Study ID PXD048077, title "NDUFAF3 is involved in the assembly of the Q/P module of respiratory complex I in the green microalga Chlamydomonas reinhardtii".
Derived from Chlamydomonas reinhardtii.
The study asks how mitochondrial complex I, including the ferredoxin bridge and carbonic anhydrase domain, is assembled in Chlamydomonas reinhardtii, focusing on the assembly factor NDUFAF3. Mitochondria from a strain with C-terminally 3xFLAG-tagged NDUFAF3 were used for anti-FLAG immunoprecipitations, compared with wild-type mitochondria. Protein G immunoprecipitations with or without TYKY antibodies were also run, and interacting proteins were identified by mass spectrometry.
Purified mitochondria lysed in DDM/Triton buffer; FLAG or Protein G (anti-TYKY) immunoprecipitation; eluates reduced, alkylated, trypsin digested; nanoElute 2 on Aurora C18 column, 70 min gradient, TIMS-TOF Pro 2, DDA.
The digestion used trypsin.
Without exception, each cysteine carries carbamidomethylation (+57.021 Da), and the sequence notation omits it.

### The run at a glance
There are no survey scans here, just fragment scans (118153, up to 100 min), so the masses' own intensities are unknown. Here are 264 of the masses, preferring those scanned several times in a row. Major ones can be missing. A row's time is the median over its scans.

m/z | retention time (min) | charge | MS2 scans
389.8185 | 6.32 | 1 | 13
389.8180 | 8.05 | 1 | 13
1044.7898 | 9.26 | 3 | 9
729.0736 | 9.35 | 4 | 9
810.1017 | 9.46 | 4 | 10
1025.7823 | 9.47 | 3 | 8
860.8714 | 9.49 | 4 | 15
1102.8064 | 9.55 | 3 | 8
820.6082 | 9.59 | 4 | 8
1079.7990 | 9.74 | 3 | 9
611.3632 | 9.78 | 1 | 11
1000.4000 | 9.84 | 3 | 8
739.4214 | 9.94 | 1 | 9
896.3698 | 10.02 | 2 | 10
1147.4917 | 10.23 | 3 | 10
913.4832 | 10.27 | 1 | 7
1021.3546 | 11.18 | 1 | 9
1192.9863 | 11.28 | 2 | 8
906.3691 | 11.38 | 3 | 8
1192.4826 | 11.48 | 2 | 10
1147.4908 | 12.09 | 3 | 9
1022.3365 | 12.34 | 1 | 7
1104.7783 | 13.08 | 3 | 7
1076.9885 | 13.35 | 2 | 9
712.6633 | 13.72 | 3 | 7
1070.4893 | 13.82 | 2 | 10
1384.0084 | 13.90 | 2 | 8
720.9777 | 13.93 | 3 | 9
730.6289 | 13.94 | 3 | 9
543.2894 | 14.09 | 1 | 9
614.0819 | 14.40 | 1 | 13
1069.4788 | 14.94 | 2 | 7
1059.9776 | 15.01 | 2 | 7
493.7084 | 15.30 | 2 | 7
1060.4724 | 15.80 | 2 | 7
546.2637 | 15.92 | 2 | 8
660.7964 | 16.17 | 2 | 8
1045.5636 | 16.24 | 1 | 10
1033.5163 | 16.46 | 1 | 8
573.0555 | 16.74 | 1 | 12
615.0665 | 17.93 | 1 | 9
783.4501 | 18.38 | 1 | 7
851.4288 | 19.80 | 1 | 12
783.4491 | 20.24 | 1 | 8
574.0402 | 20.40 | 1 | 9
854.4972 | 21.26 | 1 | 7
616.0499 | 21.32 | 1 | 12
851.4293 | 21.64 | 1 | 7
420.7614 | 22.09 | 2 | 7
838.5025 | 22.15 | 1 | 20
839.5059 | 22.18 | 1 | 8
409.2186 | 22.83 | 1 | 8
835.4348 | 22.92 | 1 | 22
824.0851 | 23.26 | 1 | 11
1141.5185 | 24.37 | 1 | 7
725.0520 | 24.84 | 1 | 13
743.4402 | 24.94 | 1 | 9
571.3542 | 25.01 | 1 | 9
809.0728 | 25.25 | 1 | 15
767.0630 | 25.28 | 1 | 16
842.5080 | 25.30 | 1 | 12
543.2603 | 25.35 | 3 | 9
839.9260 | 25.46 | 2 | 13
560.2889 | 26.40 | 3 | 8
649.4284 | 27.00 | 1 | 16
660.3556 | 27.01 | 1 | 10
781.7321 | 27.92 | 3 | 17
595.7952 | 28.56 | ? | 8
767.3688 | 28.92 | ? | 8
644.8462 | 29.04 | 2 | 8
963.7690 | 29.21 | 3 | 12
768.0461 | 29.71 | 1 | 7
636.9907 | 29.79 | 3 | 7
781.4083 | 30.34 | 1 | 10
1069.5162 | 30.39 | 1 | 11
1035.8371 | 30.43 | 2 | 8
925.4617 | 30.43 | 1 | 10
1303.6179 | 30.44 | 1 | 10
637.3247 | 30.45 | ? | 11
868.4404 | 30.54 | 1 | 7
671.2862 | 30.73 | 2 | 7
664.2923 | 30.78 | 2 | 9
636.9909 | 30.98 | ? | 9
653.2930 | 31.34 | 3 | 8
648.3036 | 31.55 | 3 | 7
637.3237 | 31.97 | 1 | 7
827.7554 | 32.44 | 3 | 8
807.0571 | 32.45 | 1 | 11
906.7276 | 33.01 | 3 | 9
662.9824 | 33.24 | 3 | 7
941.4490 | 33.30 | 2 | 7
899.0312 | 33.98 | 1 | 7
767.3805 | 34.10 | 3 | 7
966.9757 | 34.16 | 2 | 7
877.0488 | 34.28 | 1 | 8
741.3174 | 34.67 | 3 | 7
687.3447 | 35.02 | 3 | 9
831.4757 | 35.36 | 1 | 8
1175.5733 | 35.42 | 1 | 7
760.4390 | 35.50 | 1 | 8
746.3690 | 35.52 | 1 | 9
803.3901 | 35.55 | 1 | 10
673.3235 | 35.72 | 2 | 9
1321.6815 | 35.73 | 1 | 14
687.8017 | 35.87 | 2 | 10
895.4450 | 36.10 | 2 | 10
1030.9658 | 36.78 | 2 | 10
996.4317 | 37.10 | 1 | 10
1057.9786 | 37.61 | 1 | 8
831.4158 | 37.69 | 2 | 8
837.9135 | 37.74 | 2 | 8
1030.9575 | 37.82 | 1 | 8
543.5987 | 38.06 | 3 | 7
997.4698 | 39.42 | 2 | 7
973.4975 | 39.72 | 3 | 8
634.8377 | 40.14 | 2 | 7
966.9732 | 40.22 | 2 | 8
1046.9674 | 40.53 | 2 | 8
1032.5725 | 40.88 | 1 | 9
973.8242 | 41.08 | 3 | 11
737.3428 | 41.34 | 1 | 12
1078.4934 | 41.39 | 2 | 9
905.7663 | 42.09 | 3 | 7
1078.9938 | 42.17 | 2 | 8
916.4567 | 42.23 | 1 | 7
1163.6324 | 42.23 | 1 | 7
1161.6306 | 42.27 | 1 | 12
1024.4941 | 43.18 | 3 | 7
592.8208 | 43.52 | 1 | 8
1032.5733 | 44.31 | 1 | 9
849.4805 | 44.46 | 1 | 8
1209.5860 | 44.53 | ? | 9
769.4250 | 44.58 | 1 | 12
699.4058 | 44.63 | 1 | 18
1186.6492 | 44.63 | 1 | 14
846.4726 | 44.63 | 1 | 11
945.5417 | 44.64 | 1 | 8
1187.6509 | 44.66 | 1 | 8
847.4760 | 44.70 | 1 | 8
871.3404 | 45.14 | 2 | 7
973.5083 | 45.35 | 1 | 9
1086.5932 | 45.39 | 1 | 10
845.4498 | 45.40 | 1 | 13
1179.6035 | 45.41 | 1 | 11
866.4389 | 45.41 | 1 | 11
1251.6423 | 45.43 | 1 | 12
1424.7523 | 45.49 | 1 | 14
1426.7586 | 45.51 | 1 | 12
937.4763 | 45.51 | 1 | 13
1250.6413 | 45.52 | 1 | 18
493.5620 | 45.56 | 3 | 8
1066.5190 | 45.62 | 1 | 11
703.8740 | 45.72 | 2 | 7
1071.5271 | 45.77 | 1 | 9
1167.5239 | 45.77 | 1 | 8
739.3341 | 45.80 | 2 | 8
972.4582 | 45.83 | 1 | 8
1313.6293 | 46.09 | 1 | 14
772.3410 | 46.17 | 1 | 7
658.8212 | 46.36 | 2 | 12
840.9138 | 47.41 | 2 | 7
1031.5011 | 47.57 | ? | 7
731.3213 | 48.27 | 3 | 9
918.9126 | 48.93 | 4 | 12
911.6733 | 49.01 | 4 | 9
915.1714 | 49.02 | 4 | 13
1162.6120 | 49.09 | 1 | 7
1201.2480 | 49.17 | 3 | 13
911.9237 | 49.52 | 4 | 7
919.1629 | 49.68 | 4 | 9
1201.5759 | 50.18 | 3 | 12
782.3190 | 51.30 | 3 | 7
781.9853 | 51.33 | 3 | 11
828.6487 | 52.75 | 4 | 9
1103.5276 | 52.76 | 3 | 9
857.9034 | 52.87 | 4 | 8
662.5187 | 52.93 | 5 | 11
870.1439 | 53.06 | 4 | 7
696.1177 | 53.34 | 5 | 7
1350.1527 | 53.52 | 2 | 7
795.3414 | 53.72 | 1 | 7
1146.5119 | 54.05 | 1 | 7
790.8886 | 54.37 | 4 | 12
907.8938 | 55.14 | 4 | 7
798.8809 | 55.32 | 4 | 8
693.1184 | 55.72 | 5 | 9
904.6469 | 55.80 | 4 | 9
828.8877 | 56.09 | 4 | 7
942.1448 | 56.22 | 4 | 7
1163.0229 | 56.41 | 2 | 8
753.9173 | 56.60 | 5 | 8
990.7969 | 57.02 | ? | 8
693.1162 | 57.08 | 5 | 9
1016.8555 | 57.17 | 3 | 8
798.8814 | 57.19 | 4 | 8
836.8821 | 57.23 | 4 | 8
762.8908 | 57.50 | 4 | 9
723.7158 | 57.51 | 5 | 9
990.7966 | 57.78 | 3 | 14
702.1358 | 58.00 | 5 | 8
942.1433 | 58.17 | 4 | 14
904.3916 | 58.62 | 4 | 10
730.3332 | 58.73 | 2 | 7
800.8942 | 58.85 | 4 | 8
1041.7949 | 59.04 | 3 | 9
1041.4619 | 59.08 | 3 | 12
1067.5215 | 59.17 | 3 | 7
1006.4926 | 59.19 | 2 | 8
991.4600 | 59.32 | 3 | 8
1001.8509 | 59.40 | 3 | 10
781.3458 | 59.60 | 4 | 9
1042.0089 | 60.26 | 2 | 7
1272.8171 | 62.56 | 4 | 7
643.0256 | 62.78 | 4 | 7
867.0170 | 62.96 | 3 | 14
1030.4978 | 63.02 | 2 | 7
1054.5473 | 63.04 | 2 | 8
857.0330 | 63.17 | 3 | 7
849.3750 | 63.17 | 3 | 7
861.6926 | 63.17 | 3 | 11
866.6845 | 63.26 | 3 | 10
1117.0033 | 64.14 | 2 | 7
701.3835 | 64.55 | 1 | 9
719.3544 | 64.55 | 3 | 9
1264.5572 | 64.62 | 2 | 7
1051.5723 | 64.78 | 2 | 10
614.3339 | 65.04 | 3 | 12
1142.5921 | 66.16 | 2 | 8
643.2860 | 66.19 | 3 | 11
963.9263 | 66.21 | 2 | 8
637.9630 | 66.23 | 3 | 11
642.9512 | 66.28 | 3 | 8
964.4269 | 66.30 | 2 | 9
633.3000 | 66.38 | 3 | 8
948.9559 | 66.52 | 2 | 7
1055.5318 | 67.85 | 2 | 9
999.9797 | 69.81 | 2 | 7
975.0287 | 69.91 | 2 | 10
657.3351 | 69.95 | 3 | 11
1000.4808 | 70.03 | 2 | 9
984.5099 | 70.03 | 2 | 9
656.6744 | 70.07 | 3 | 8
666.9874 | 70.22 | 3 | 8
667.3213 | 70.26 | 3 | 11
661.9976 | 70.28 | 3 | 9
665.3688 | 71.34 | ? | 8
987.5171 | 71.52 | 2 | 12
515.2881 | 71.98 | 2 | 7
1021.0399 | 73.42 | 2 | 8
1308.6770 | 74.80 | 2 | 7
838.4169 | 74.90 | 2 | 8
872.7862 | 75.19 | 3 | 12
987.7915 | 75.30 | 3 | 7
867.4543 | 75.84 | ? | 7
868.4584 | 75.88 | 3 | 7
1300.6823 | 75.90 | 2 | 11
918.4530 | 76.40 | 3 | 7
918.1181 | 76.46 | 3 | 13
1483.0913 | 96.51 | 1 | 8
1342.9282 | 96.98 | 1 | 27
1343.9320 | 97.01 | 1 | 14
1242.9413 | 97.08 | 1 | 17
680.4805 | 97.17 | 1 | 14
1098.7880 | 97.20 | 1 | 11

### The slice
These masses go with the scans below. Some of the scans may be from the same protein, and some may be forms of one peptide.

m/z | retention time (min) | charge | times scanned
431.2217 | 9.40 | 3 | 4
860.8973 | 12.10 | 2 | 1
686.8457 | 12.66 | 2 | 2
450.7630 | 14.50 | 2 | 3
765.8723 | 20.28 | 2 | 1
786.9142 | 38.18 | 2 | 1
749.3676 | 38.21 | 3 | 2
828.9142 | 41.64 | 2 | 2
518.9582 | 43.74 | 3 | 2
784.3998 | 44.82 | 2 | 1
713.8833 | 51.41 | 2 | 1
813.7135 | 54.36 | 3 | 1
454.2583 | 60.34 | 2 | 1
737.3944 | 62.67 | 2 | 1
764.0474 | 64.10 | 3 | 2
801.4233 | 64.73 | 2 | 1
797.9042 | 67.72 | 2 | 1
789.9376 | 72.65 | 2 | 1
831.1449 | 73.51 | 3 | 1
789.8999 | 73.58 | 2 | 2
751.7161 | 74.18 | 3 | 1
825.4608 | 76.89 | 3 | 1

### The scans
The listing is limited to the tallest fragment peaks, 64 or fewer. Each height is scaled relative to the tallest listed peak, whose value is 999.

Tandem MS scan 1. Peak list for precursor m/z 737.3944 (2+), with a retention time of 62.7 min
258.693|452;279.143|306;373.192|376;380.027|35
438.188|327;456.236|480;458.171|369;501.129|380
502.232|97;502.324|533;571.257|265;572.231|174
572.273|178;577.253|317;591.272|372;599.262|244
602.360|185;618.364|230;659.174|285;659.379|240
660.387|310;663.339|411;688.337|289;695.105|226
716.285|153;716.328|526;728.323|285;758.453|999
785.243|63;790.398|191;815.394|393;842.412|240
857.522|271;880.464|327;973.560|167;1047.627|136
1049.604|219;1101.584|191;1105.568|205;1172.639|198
Matched peaks:
y6 602.360
y7 659.379
y8 758.453
y9 857.522
y11 1101.584
y12 1172.639
b4 373.192
b5 502.232
b7 716.328
b8 815.394
a7 688.337
Possible identities: {"MGLAEDVVGAATAIR": "firm, 99%"}

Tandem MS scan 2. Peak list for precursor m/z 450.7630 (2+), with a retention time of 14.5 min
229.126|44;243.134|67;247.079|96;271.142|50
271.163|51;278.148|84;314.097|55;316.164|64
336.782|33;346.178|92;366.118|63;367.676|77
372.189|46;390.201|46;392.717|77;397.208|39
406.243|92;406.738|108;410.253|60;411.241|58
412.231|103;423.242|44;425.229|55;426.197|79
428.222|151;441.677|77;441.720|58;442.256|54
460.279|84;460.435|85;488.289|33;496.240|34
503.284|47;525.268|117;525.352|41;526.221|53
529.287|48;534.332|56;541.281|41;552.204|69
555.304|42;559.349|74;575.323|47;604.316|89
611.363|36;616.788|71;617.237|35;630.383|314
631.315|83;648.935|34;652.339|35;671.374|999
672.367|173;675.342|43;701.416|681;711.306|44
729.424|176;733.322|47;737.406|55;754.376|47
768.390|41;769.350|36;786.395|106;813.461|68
Matched peaks:
y4 460.279
y5 559.349
y6 630.383
y7 701.416
b3 271.142
y8-H2O++ 406.243
b5-H2O 423.242
parent-NH3++ 442.256
Possible identities: {"AQAAVALEK": "tentative, 60%"}

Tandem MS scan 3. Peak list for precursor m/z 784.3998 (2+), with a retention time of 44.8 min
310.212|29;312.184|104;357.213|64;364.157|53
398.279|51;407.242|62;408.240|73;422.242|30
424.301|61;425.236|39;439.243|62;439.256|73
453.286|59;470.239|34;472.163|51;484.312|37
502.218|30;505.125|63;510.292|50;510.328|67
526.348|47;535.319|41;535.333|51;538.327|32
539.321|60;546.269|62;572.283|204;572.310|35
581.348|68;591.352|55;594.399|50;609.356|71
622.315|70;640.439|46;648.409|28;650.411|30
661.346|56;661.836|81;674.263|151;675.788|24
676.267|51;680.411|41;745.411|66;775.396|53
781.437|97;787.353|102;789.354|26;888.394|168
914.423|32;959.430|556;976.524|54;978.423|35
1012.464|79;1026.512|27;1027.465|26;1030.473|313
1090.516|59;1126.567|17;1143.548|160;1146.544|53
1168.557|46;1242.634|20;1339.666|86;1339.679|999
Matched peaks:
y2 312.184
y5 674.263
y6 787.353
y7 888.394
y8 959.430
y9 1030.473
y10 1143.548
y10++ 572.283
y11 1242.634
y12 1339.679
b4 425.236
b5 538.327
b6 609.356
b7 680.411
b8 781.437
y9-H2O 1012.464
y12-H2O++ 661.346
y12-NH3++ 661.836
b6-H2O 591.352
a5 510.328
parent-H2O++ 775.396
int(PVL) 310.212
int(LAAT) 357.213
Possible identities: {"EVPVLAATLSCDHR": "firm, 99%"}

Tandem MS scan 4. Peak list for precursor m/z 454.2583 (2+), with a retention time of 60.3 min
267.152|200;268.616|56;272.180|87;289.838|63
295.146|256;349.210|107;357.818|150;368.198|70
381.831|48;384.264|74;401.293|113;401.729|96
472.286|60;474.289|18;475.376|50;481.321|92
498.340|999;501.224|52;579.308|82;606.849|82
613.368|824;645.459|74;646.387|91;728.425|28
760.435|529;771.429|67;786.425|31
Matched peaks:
y3 401.293
y4 498.340
y5 613.368
y6 760.435
b2 295.146
y3-NH3 384.264
y4-NH3 481.321
a2 267.152
Possible identities: {"FFDPLLR": "firm, 99%"}

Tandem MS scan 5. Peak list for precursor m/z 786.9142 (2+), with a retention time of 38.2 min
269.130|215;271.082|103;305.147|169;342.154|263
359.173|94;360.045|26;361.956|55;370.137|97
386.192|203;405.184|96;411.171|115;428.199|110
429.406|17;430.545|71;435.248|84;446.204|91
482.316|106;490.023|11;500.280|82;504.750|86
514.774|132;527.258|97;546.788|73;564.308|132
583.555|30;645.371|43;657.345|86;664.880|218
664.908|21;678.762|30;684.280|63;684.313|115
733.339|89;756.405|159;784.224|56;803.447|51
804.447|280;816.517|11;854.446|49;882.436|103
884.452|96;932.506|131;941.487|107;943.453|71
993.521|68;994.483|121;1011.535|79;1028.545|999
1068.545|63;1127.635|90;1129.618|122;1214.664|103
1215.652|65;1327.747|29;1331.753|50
Matched peaks:
y4 482.316
y5 645.371
y7 803.447
y9 1028.545
y9++ 514.774
y10 1127.635
y10++ 564.308
y11 1214.664
y12 1327.747
b3 359.173
b4 446.204
y9-NH3 1011.535
b3-NH3 342.154
b4-H2O 428.199
b5-H2O 527.258
int(PQGTYH) 684.313
Possible identities: {"NMLSVPQGTYHVVK": "firm, 99%"}

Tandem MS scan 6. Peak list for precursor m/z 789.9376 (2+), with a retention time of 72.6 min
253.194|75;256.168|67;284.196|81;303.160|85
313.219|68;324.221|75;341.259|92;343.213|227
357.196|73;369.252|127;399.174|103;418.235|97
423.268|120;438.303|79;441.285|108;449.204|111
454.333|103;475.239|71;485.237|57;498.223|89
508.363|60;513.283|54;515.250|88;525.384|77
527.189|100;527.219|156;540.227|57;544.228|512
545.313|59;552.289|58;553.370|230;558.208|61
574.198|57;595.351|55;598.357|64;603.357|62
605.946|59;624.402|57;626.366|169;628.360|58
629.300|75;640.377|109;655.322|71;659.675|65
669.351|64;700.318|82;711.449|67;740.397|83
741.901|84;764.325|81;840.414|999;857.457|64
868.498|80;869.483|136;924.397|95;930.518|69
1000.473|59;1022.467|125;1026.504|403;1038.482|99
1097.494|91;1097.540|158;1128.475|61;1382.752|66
Matched peaks:
y3 343.213
y5 515.250
y8 840.414
y9 1026.504
y10 1097.540
y14++ 740.397
b3 256.168
b4 369.252
b6 553.370
y5-NH3 498.223
int(GLI) 284.196
Possible identities: {"VVGLIAWPLDGDPAR": "firm, 99%"}

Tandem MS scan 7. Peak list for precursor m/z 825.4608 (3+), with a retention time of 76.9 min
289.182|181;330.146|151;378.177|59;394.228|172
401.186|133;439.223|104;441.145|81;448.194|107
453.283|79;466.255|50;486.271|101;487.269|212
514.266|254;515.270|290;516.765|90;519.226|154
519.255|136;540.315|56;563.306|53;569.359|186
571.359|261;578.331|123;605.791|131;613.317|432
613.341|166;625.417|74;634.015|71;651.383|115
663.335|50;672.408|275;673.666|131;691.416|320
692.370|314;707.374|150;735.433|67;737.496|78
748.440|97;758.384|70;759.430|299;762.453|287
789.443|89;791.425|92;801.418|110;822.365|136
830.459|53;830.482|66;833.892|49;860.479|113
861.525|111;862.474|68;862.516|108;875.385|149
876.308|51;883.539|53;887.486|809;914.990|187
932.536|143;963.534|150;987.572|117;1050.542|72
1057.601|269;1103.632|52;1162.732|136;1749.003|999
Matched peaks:
y5 571.359
y6 672.408
y7 759.430
y8 830.482
y9 887.486
y11 1057.601
b3 330.146
b4 401.186
b5 514.266
b6 613.341
a5 486.271
int(PPQAAI) 578.331
Possible identities: {"(pyro)-QFAAIVNPPQAAILAVGASTPTVVR": "good, 90%"}

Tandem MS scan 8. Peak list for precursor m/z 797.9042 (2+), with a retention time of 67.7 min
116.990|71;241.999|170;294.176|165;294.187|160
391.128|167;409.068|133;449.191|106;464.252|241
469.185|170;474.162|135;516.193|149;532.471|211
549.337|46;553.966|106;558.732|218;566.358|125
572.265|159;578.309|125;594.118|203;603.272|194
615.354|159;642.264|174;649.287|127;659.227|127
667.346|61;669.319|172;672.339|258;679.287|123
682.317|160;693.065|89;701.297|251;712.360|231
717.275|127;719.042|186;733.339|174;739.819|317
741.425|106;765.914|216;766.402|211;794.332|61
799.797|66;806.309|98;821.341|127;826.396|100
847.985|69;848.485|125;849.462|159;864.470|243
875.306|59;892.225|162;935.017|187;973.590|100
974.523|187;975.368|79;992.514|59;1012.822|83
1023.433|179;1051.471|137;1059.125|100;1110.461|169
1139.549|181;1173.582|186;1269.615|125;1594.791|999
Matched peaks:
y2 294.176
y5 549.337
y7 864.470
y9 992.514
y10 1139.549
b6 603.272
y9-H2O 974.523
parent 1594.791
Possible identities: {"VIDGAM(ox)GAEWLAAFK": "good, 90%"}

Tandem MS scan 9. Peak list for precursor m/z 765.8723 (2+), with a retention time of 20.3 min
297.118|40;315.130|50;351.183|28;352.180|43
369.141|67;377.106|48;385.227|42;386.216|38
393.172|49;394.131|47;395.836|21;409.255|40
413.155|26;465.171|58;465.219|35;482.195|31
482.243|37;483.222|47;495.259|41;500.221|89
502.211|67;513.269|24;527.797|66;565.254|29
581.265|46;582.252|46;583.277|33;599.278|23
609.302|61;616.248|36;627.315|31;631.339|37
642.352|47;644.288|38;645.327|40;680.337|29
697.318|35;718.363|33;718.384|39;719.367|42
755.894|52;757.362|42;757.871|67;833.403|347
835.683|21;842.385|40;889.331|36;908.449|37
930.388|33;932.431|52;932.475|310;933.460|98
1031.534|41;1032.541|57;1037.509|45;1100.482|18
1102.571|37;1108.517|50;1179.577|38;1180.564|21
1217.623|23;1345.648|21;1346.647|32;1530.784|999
Matched peaks:
y7 631.339
y8 718.363
y9 833.403
y10 932.475
y11 1031.534
y12 1102.571
y13++ 609.302
y15 1345.648
b7 599.278
b12 1100.482
b4-NH3 297.118
b6-H2O 482.195
b7-H2O 581.265
b7-NH3 582.252
b8-H2O 680.337
parent-NH3++ 757.362
int(GADA) 315.130
y15 isotope 1346.647
Possible identities: {"GQGADAVVDSEAAAAAK": "firm, 99%"}

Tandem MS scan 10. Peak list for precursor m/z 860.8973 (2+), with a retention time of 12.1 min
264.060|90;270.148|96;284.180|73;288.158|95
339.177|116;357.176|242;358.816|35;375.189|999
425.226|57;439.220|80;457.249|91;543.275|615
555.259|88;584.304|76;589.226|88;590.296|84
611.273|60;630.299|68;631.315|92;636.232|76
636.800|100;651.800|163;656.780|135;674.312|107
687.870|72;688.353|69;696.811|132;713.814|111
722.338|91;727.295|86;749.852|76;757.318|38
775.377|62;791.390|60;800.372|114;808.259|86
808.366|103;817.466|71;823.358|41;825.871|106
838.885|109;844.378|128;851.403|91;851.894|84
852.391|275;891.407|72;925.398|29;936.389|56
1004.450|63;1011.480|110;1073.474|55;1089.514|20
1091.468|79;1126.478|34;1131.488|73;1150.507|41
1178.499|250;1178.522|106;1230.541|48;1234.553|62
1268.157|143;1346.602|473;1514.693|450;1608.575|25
Matched peaks:
y4 375.189
y6 543.275
y7 630.299
y12 1131.488
y13 1230.541
b6 590.296
b8 775.377
b10 1004.450
b11 1091.468
b12 1178.522
b14 1346.602
b15++ 722.338
b16 1514.693
b17++ 808.366
y4-H2O 357.176
b11-H2O 1073.474
b15-NH3++ 713.814
parent-H2O++ 851.894
parent-NH3++ 852.391
Possible identities: {"KGMSSVGQDNSSPAPATS": "firm, 99%"}

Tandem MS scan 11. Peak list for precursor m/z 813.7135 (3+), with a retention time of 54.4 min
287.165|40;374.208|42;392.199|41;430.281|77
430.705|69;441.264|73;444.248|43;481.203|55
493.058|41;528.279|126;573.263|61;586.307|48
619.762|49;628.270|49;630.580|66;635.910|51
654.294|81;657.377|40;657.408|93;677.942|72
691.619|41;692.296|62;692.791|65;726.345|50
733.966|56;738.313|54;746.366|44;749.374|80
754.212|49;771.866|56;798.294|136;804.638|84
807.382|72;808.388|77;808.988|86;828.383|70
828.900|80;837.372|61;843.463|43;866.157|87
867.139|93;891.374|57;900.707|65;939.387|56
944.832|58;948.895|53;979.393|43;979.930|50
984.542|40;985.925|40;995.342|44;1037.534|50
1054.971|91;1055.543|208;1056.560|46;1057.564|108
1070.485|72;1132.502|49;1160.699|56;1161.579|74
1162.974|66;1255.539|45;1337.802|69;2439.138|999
Matched peaks:
y4 430.281
y6 657.408
y8 843.463
y10 1055.543
y10++ 528.279
b5 586.307
b6 749.374
b10 1255.539
b10++ 628.270
b11++ 692.296
b15++ 891.374
b20++ 1132.502
y10-H2O 1037.534
y14-H2O++ 771.866
b7-H2O++ 430.705
b10-NH3++ 619.762
b16-H2O++ 939.387
parent-H2O+++ 807.382
int(PLY) 374.208
Possible identities: {"CKSPLYEFDDQPDDANIVGVR with an M+1 precursor": "fair, 70%", "CKSPLYEFDDQ(deam)PDDANIVGVR": "speculative, 20%"}

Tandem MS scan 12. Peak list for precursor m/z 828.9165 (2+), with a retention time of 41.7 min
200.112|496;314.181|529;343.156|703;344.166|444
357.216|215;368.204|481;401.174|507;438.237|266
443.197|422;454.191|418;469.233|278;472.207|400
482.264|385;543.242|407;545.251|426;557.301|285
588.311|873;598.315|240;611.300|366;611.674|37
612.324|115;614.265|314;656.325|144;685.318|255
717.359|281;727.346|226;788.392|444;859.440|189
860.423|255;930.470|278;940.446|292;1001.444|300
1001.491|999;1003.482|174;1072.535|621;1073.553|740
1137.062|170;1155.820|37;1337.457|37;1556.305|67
Matched peaks:
y6 588.311
y7 717.359
y8 788.392
y9 859.440
y10 930.470
y11 1001.491
y12 1072.535
b7 656.325
b5-H2O 438.237
Possible identities: {"LAAEAEAAAAAEAEAAAR": "good, 90%"}

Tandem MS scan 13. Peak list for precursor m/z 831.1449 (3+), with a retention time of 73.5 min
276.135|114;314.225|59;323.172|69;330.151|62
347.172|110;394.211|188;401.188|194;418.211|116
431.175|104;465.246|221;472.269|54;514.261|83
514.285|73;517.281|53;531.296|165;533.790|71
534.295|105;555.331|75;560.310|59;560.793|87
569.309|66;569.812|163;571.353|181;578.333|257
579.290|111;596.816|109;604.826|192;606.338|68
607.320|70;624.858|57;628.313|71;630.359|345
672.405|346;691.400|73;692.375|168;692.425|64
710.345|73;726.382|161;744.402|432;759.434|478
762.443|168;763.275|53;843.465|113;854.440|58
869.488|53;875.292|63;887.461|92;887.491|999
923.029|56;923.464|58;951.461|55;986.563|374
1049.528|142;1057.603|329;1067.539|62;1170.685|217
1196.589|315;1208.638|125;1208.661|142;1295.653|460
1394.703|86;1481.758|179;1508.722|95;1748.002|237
Compared with scan 7, this peptide measures about 17.05 Da heavier. Shared peaks include scan 7's y5, y6, y7, y9 and y11.
Matched peaks:
y5 571.353
y6 672.405
y7 759.434
y9 887.491
y10 986.563
y11 1057.603
y12 1170.685
y18 1748.002
b2 276.135
b3 347.172
b4 418.211
b5 531.296
b6 630.359
b7 744.402
b12 1208.638
y9-H2O 869.488
y19-NH3++ 923.029
b3-NH3 330.151
b4-NH3 401.188
b5-NH3 514.261
b7-H2O 726.382
b10-NH3 1049.528
int(PPQ) 323.172
int(PPQA) 394.211
int(PPQAA) 465.246
int(PPQAAI) 578.333
Possible identities: {"QFAAIVNPPQAAILAVGASTPTVVR": "firm, 99%"}

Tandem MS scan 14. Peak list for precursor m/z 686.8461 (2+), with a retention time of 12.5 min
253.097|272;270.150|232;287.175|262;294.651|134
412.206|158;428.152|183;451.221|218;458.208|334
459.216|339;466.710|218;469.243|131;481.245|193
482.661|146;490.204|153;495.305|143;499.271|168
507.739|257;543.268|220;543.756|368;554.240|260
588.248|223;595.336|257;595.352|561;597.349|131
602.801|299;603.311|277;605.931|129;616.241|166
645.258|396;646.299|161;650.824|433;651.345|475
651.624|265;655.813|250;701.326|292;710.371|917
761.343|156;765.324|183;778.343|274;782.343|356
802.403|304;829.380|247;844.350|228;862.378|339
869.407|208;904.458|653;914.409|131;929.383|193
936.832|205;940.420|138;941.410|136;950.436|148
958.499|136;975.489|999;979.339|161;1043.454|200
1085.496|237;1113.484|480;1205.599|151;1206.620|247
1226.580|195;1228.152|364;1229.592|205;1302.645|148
Matched peaks:
y5 595.352
y6 710.371
y8 904.458
y9 975.489
y11++ 602.801
b3 270.150
b5 469.243
b8 778.343
b10 950.436
b11 1113.484
b12 1226.580
y10-H2O++ 543.268
y10-NH3++ 543.756
b5-H2O 451.221
b7-NH3 646.299
b9-NH3 862.378
b10-H2O++ 466.710
a11 1085.496
Possible identities: {"APTQAGHDTAYLK": "firm, 99%"}

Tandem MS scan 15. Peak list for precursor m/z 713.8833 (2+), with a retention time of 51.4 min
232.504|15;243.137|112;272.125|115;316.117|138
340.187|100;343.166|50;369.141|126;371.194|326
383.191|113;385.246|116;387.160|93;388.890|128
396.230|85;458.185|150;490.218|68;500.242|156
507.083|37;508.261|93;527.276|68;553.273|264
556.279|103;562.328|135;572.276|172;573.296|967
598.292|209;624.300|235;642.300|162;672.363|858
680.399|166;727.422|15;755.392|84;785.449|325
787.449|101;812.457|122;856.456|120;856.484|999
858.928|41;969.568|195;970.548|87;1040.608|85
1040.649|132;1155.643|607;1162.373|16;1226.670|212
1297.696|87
Matched peaks:
y5 573.296
y6 672.363
y7 785.449
y8 856.484
y9 969.568
y10 1040.608
y11 1155.643
y12 1226.670
y13 1297.696
b3 272.125
b5 458.185
b7 642.300
b8 755.392
b4-H2O 369.141
b7-H2O 624.300
Possible identities: {"EAADALALVTAEPR": "firm, 99%"}

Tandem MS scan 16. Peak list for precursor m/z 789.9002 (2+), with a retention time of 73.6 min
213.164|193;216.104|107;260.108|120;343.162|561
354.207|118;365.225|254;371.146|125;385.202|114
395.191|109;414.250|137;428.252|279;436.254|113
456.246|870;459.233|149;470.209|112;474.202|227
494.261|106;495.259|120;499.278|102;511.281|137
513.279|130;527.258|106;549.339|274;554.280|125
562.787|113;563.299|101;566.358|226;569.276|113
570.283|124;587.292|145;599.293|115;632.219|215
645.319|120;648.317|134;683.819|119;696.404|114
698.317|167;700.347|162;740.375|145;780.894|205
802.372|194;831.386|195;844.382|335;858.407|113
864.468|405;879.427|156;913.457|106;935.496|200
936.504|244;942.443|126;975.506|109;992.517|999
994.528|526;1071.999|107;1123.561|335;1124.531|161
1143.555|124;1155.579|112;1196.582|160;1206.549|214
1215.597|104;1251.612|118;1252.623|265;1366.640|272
Compared with scan 8, the neutral mass is about 16.01 Da lighter. Shared peaks include that scan's y5, y7 and y9. Shifted by that mass: scan 8's y10 to 1123.561.
Matched peaks:
y3 365.225
y4 436.254
y5 549.339
y7 864.468
y8 935.496
y9 992.517
y10 1123.561
y12 1251.612
y13 1366.640
y13++ 683.819
y14++ 740.375
b2 213.164
b4 385.202
b5 456.246
b6 587.292
b9 844.382
b11 1143.555
y9-NH3 975.506
b6-H2O 569.276
b12-H2O 1196.582
a5 428.252
parent-H2O++ 780.894
int(GAM) 260.108
Possible identities: {"VIDGAMGAEWLAAFK": "firm, 99%"}

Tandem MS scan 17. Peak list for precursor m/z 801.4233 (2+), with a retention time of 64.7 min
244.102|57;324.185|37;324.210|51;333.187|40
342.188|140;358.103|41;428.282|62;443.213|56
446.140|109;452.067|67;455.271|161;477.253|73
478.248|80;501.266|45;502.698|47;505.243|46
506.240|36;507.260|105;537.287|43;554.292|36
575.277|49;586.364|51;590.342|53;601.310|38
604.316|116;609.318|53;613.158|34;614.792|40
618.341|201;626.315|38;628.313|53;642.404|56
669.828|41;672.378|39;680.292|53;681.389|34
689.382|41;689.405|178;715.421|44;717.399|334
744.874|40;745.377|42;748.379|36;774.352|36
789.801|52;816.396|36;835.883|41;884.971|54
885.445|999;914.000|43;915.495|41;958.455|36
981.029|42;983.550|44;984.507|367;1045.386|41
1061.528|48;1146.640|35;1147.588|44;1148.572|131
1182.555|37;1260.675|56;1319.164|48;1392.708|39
Matched peaks:
y5 575.277
y8 885.445
y9 984.507
y10 1147.588
y11 1260.675
y13++ 744.874
b3 342.188
b4 455.271
b5 618.341
b6 717.399
a5 590.342
a6 689.405
int(PMLYV) 604.316
y13++ isotope 745.377
Possible identities: {"LPMLYVPNVAAEER": "good, 90%"}

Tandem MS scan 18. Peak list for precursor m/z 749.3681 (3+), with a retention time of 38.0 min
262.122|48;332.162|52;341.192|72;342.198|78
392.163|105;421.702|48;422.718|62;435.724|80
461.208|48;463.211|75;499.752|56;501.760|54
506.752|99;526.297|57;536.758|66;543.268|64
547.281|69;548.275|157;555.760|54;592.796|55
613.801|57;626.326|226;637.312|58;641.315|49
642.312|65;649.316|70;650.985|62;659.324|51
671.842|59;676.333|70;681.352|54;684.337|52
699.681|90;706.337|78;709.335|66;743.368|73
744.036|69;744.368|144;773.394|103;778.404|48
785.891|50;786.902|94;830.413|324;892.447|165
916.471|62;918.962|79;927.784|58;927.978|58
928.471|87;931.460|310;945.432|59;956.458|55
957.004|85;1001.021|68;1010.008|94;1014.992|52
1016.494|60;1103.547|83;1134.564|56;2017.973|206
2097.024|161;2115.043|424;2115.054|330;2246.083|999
Matched peaks:
y3 341.192
y6 626.326
y7 773.394
y8 830.413
y9 931.460
y10++ 501.760
y11 1103.547
y16++ 785.891
y18++ 892.447
y19++ 927.978
y20 2017.973
y21 2115.043
b3 392.163
b6 676.333
b8++ 435.724
b10++ 536.758
y11-H2O++ 543.268
y19-H2O++ 918.962
y21-H2O 2097.024
b12-H2O++ 613.801
b13-H2O++ 649.316
parent-H2O+++ 743.368
parent 2246.083
int(PYA) 332.162
Possible identities: {"MPYAGRPPMAATATGFGEVHGK": "firm, 99%"}

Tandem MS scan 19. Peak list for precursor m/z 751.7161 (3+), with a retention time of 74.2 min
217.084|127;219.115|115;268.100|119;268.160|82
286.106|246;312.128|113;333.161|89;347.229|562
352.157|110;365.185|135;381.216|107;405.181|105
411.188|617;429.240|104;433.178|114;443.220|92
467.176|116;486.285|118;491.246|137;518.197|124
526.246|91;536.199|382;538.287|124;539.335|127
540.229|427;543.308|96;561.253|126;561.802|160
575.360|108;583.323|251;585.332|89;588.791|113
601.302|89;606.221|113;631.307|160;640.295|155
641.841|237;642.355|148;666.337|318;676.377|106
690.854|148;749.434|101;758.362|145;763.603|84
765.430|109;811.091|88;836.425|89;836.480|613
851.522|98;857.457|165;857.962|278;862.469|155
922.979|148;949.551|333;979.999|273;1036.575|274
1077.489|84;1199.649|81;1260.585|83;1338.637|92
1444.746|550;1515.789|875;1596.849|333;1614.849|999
Matched peaks:
y5 575.360
y8 862.469
y13++ 666.337
y14 1444.746
y15 1515.789
y16 1614.849
y17++ 857.457
b4 411.188
b5 540.229
y16-H2O 1596.849
y17++ isotope 857.962
Possible identities: {"(pyro)-QALDEVVALASSHSDATLSSLR": "good, 90%"}

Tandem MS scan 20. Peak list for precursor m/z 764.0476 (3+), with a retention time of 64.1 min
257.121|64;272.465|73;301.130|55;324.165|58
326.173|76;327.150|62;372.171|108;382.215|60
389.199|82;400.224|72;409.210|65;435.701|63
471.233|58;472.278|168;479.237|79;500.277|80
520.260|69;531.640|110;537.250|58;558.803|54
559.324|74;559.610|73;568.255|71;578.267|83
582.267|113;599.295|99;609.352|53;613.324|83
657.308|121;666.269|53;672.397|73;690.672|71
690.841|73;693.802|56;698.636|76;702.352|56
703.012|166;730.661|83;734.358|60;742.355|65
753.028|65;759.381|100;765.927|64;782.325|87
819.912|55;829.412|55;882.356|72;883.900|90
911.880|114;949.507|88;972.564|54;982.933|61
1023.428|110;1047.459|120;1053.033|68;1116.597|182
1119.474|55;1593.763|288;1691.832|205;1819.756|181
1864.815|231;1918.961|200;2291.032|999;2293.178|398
Matched peaks:
y9 1116.597
y9++ 558.803
y14 1691.832
y16 1918.961
y17++ 1053.033
y17+++ 702.352
b3 372.171
b5 599.295
b5-NH3 582.267
Possible identities: {"ANWQVVNCTTPANYFHVLR": "tentative, 60%"}

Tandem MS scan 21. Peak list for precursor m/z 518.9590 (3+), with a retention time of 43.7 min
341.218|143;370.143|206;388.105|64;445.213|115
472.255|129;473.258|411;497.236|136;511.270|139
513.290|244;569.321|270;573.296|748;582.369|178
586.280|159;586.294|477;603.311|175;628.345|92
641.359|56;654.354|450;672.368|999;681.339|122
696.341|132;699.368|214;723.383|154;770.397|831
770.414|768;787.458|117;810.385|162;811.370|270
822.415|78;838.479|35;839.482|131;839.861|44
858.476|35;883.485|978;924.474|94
Against scan 15, this peptide measures about 128.10 Da heavier. The peaks in common include scan 15's y5 and y6. Moved by the same mass: that scan's b5 to 586.280 (b6 here), b7 to 770.397 (b8 here), b8 to 883.485 (b9 here).
Matched peaks:
y4 472.255
y5 573.296
y6 672.368
b6 586.280
b7 699.368
b8 770.397
b9 883.485
y6-H2O 654.354
y8-H2O 838.479
b5-H2O 497.236
b12-NH3++ 569.321
Possible identities: {"KEAADALALVTAEPR": "good, 90%"}

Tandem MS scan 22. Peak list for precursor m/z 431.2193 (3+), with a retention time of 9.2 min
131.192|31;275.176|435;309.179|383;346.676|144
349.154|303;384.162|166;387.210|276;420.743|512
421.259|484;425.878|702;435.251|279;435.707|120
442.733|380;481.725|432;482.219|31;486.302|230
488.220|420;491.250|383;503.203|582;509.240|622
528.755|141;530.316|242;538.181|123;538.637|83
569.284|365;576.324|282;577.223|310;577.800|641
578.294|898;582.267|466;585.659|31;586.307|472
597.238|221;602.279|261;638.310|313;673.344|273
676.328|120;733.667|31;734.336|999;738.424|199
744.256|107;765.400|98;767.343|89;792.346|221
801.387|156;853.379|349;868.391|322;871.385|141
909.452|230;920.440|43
Matched peaks:
y3 275.176
y5 491.250
y7 734.336
y8 871.385
y11++ 577.800
b4 421.259
b6 673.344
b7 801.387
b9++ 509.240
y6-NH3 602.279
y8-H2O 853.379
y11-NH3++ 569.284
b8-H2O++ 442.733
b10-H2O++ 528.755
Possible identities: {"HAVLHDQTN(deam)GAK": "firm, 98%"}

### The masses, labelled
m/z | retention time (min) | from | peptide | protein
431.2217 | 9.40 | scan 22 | HAVLHDQTN(deam)GAK | 2-oxoglutarate dehydrogenase, mitochondrial (A0A2K3D581)
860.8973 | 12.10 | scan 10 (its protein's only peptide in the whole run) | KGMSSVGQDNSSPAPATS | J domain-containing protein (A0A2K3DT94) (rests on one peptide)
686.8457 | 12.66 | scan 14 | APTQAGHDTAYLK | RSP2
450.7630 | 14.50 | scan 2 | AQAAVALEK (uncertain) | RSP2, if the peptide is right
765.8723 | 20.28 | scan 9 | GQGADAVVDSEAAAAAK | Enoyl reductase (ER) domain-containing protein (A0A2K3CVJ6)
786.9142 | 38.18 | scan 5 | NMLSVPQGTYHVVK | RSP2
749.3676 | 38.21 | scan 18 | MPYAGRPPMAATATGFGEVHGK | 2-oxoglutarate dehydrogenase, mitochondrial (A0A2K3D581)
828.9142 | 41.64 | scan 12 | LAAEAEAAAAAEAEAAAR | RSP2
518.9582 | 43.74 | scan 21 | KEAADALALVTAEPR | RSP2
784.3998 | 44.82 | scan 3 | EVPVLAATLSCDHR | Acetyltransferase component of pyruvate dehydrogenase complex (A0A2K3DCF4)
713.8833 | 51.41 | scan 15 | EAADALALVTAEPR | RSP2
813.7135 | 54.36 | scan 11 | CKSPLYEFDDQPDDANIVGVR with an M+1 precursor (uncertain) | 2-oxoglutarate dehydrogenase, mitochondrial (A0A2K3D581)
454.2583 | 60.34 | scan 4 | FFDPLLR | Cilia- and flagella-associated protein 251 (A0A2K3DY12)
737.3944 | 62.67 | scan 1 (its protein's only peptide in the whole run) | MGLAEDVVGAATAIR | Uncharacterized protein (A0A2K3E198) (rests on one peptide)
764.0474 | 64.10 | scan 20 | ANWQVVNCTTPANYFHVLR (uncertain) | 2-oxoglutarate dehydrogenase, mitochondrial (A0A2K3D581), if the peptide is right
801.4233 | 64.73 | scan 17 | LPMLYVPNVAAEER | RSP2
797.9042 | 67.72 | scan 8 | VIDGAM(ox)GAEWLAAFK | Acetyltransferase component of pyruvate dehydrogenase complex (A0A2K3DCF4)
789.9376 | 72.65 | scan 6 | VVGLIAWPLDGDPAR | Cilia- and flagella-associated protein 251 (A0A2K3DY12)
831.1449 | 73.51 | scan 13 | QFAAIVNPPQAAILAVGASTPTVVR | Acetyltransferase component of pyruvate dehydrogenase complex (A0A2K3DCF4)
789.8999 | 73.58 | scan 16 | VIDGAMGAEWLAAFK | Acetyltransferase component of pyruvate dehydrogenase complex (A0A2K3DCF4)
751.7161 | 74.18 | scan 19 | (pyro)-QALDEVVALASSHSDATLSSLR | RSP2
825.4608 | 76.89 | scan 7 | (pyro)-QFAAIVNPPQAAILAVGASTPTVVR | Acetyltransferase component of pyruvate dehydrogenase complex (A0A2K3DCF4)

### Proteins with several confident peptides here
- Scans 3, 7, 8, 13 and 16: 3 peptides of Acetyltransferase component of pyruvate dehydrogenase complex (CHLRE_09g386735v5, A0A2K3DCF4). These scans cover residues 552-576 and 584-612 of its 623 residues.
- Scans 4 and 6: 2 peptides of Cilia- and flagella-associated protein 251 (CHLRE_03g185650v5, A0A2K3DY12). These scans cover residues 297-303 and 648-662 of its 906 residues.
- Scans 5, 12, 14, 15, 17, 19 and 21: 7 peptides of Flagellar radial spoke protein 2 (RSP2, Q6UBQ3). These scans cover residues 2-14, 90-104, 247-260, 463-498 and 627-644 of its 738 residues. Scan 2 may belong here too.
- Scans 11, 18 and 22: 3 peptides of 2-oxoglutarate dehydrogenase, mitochondrial (CHLRE_12g537200v5, A0A2K3D581). These scans cover residues 680-691, 867-887 and 1003-1024 of its 1042 residues. Scan 20 may belong here too.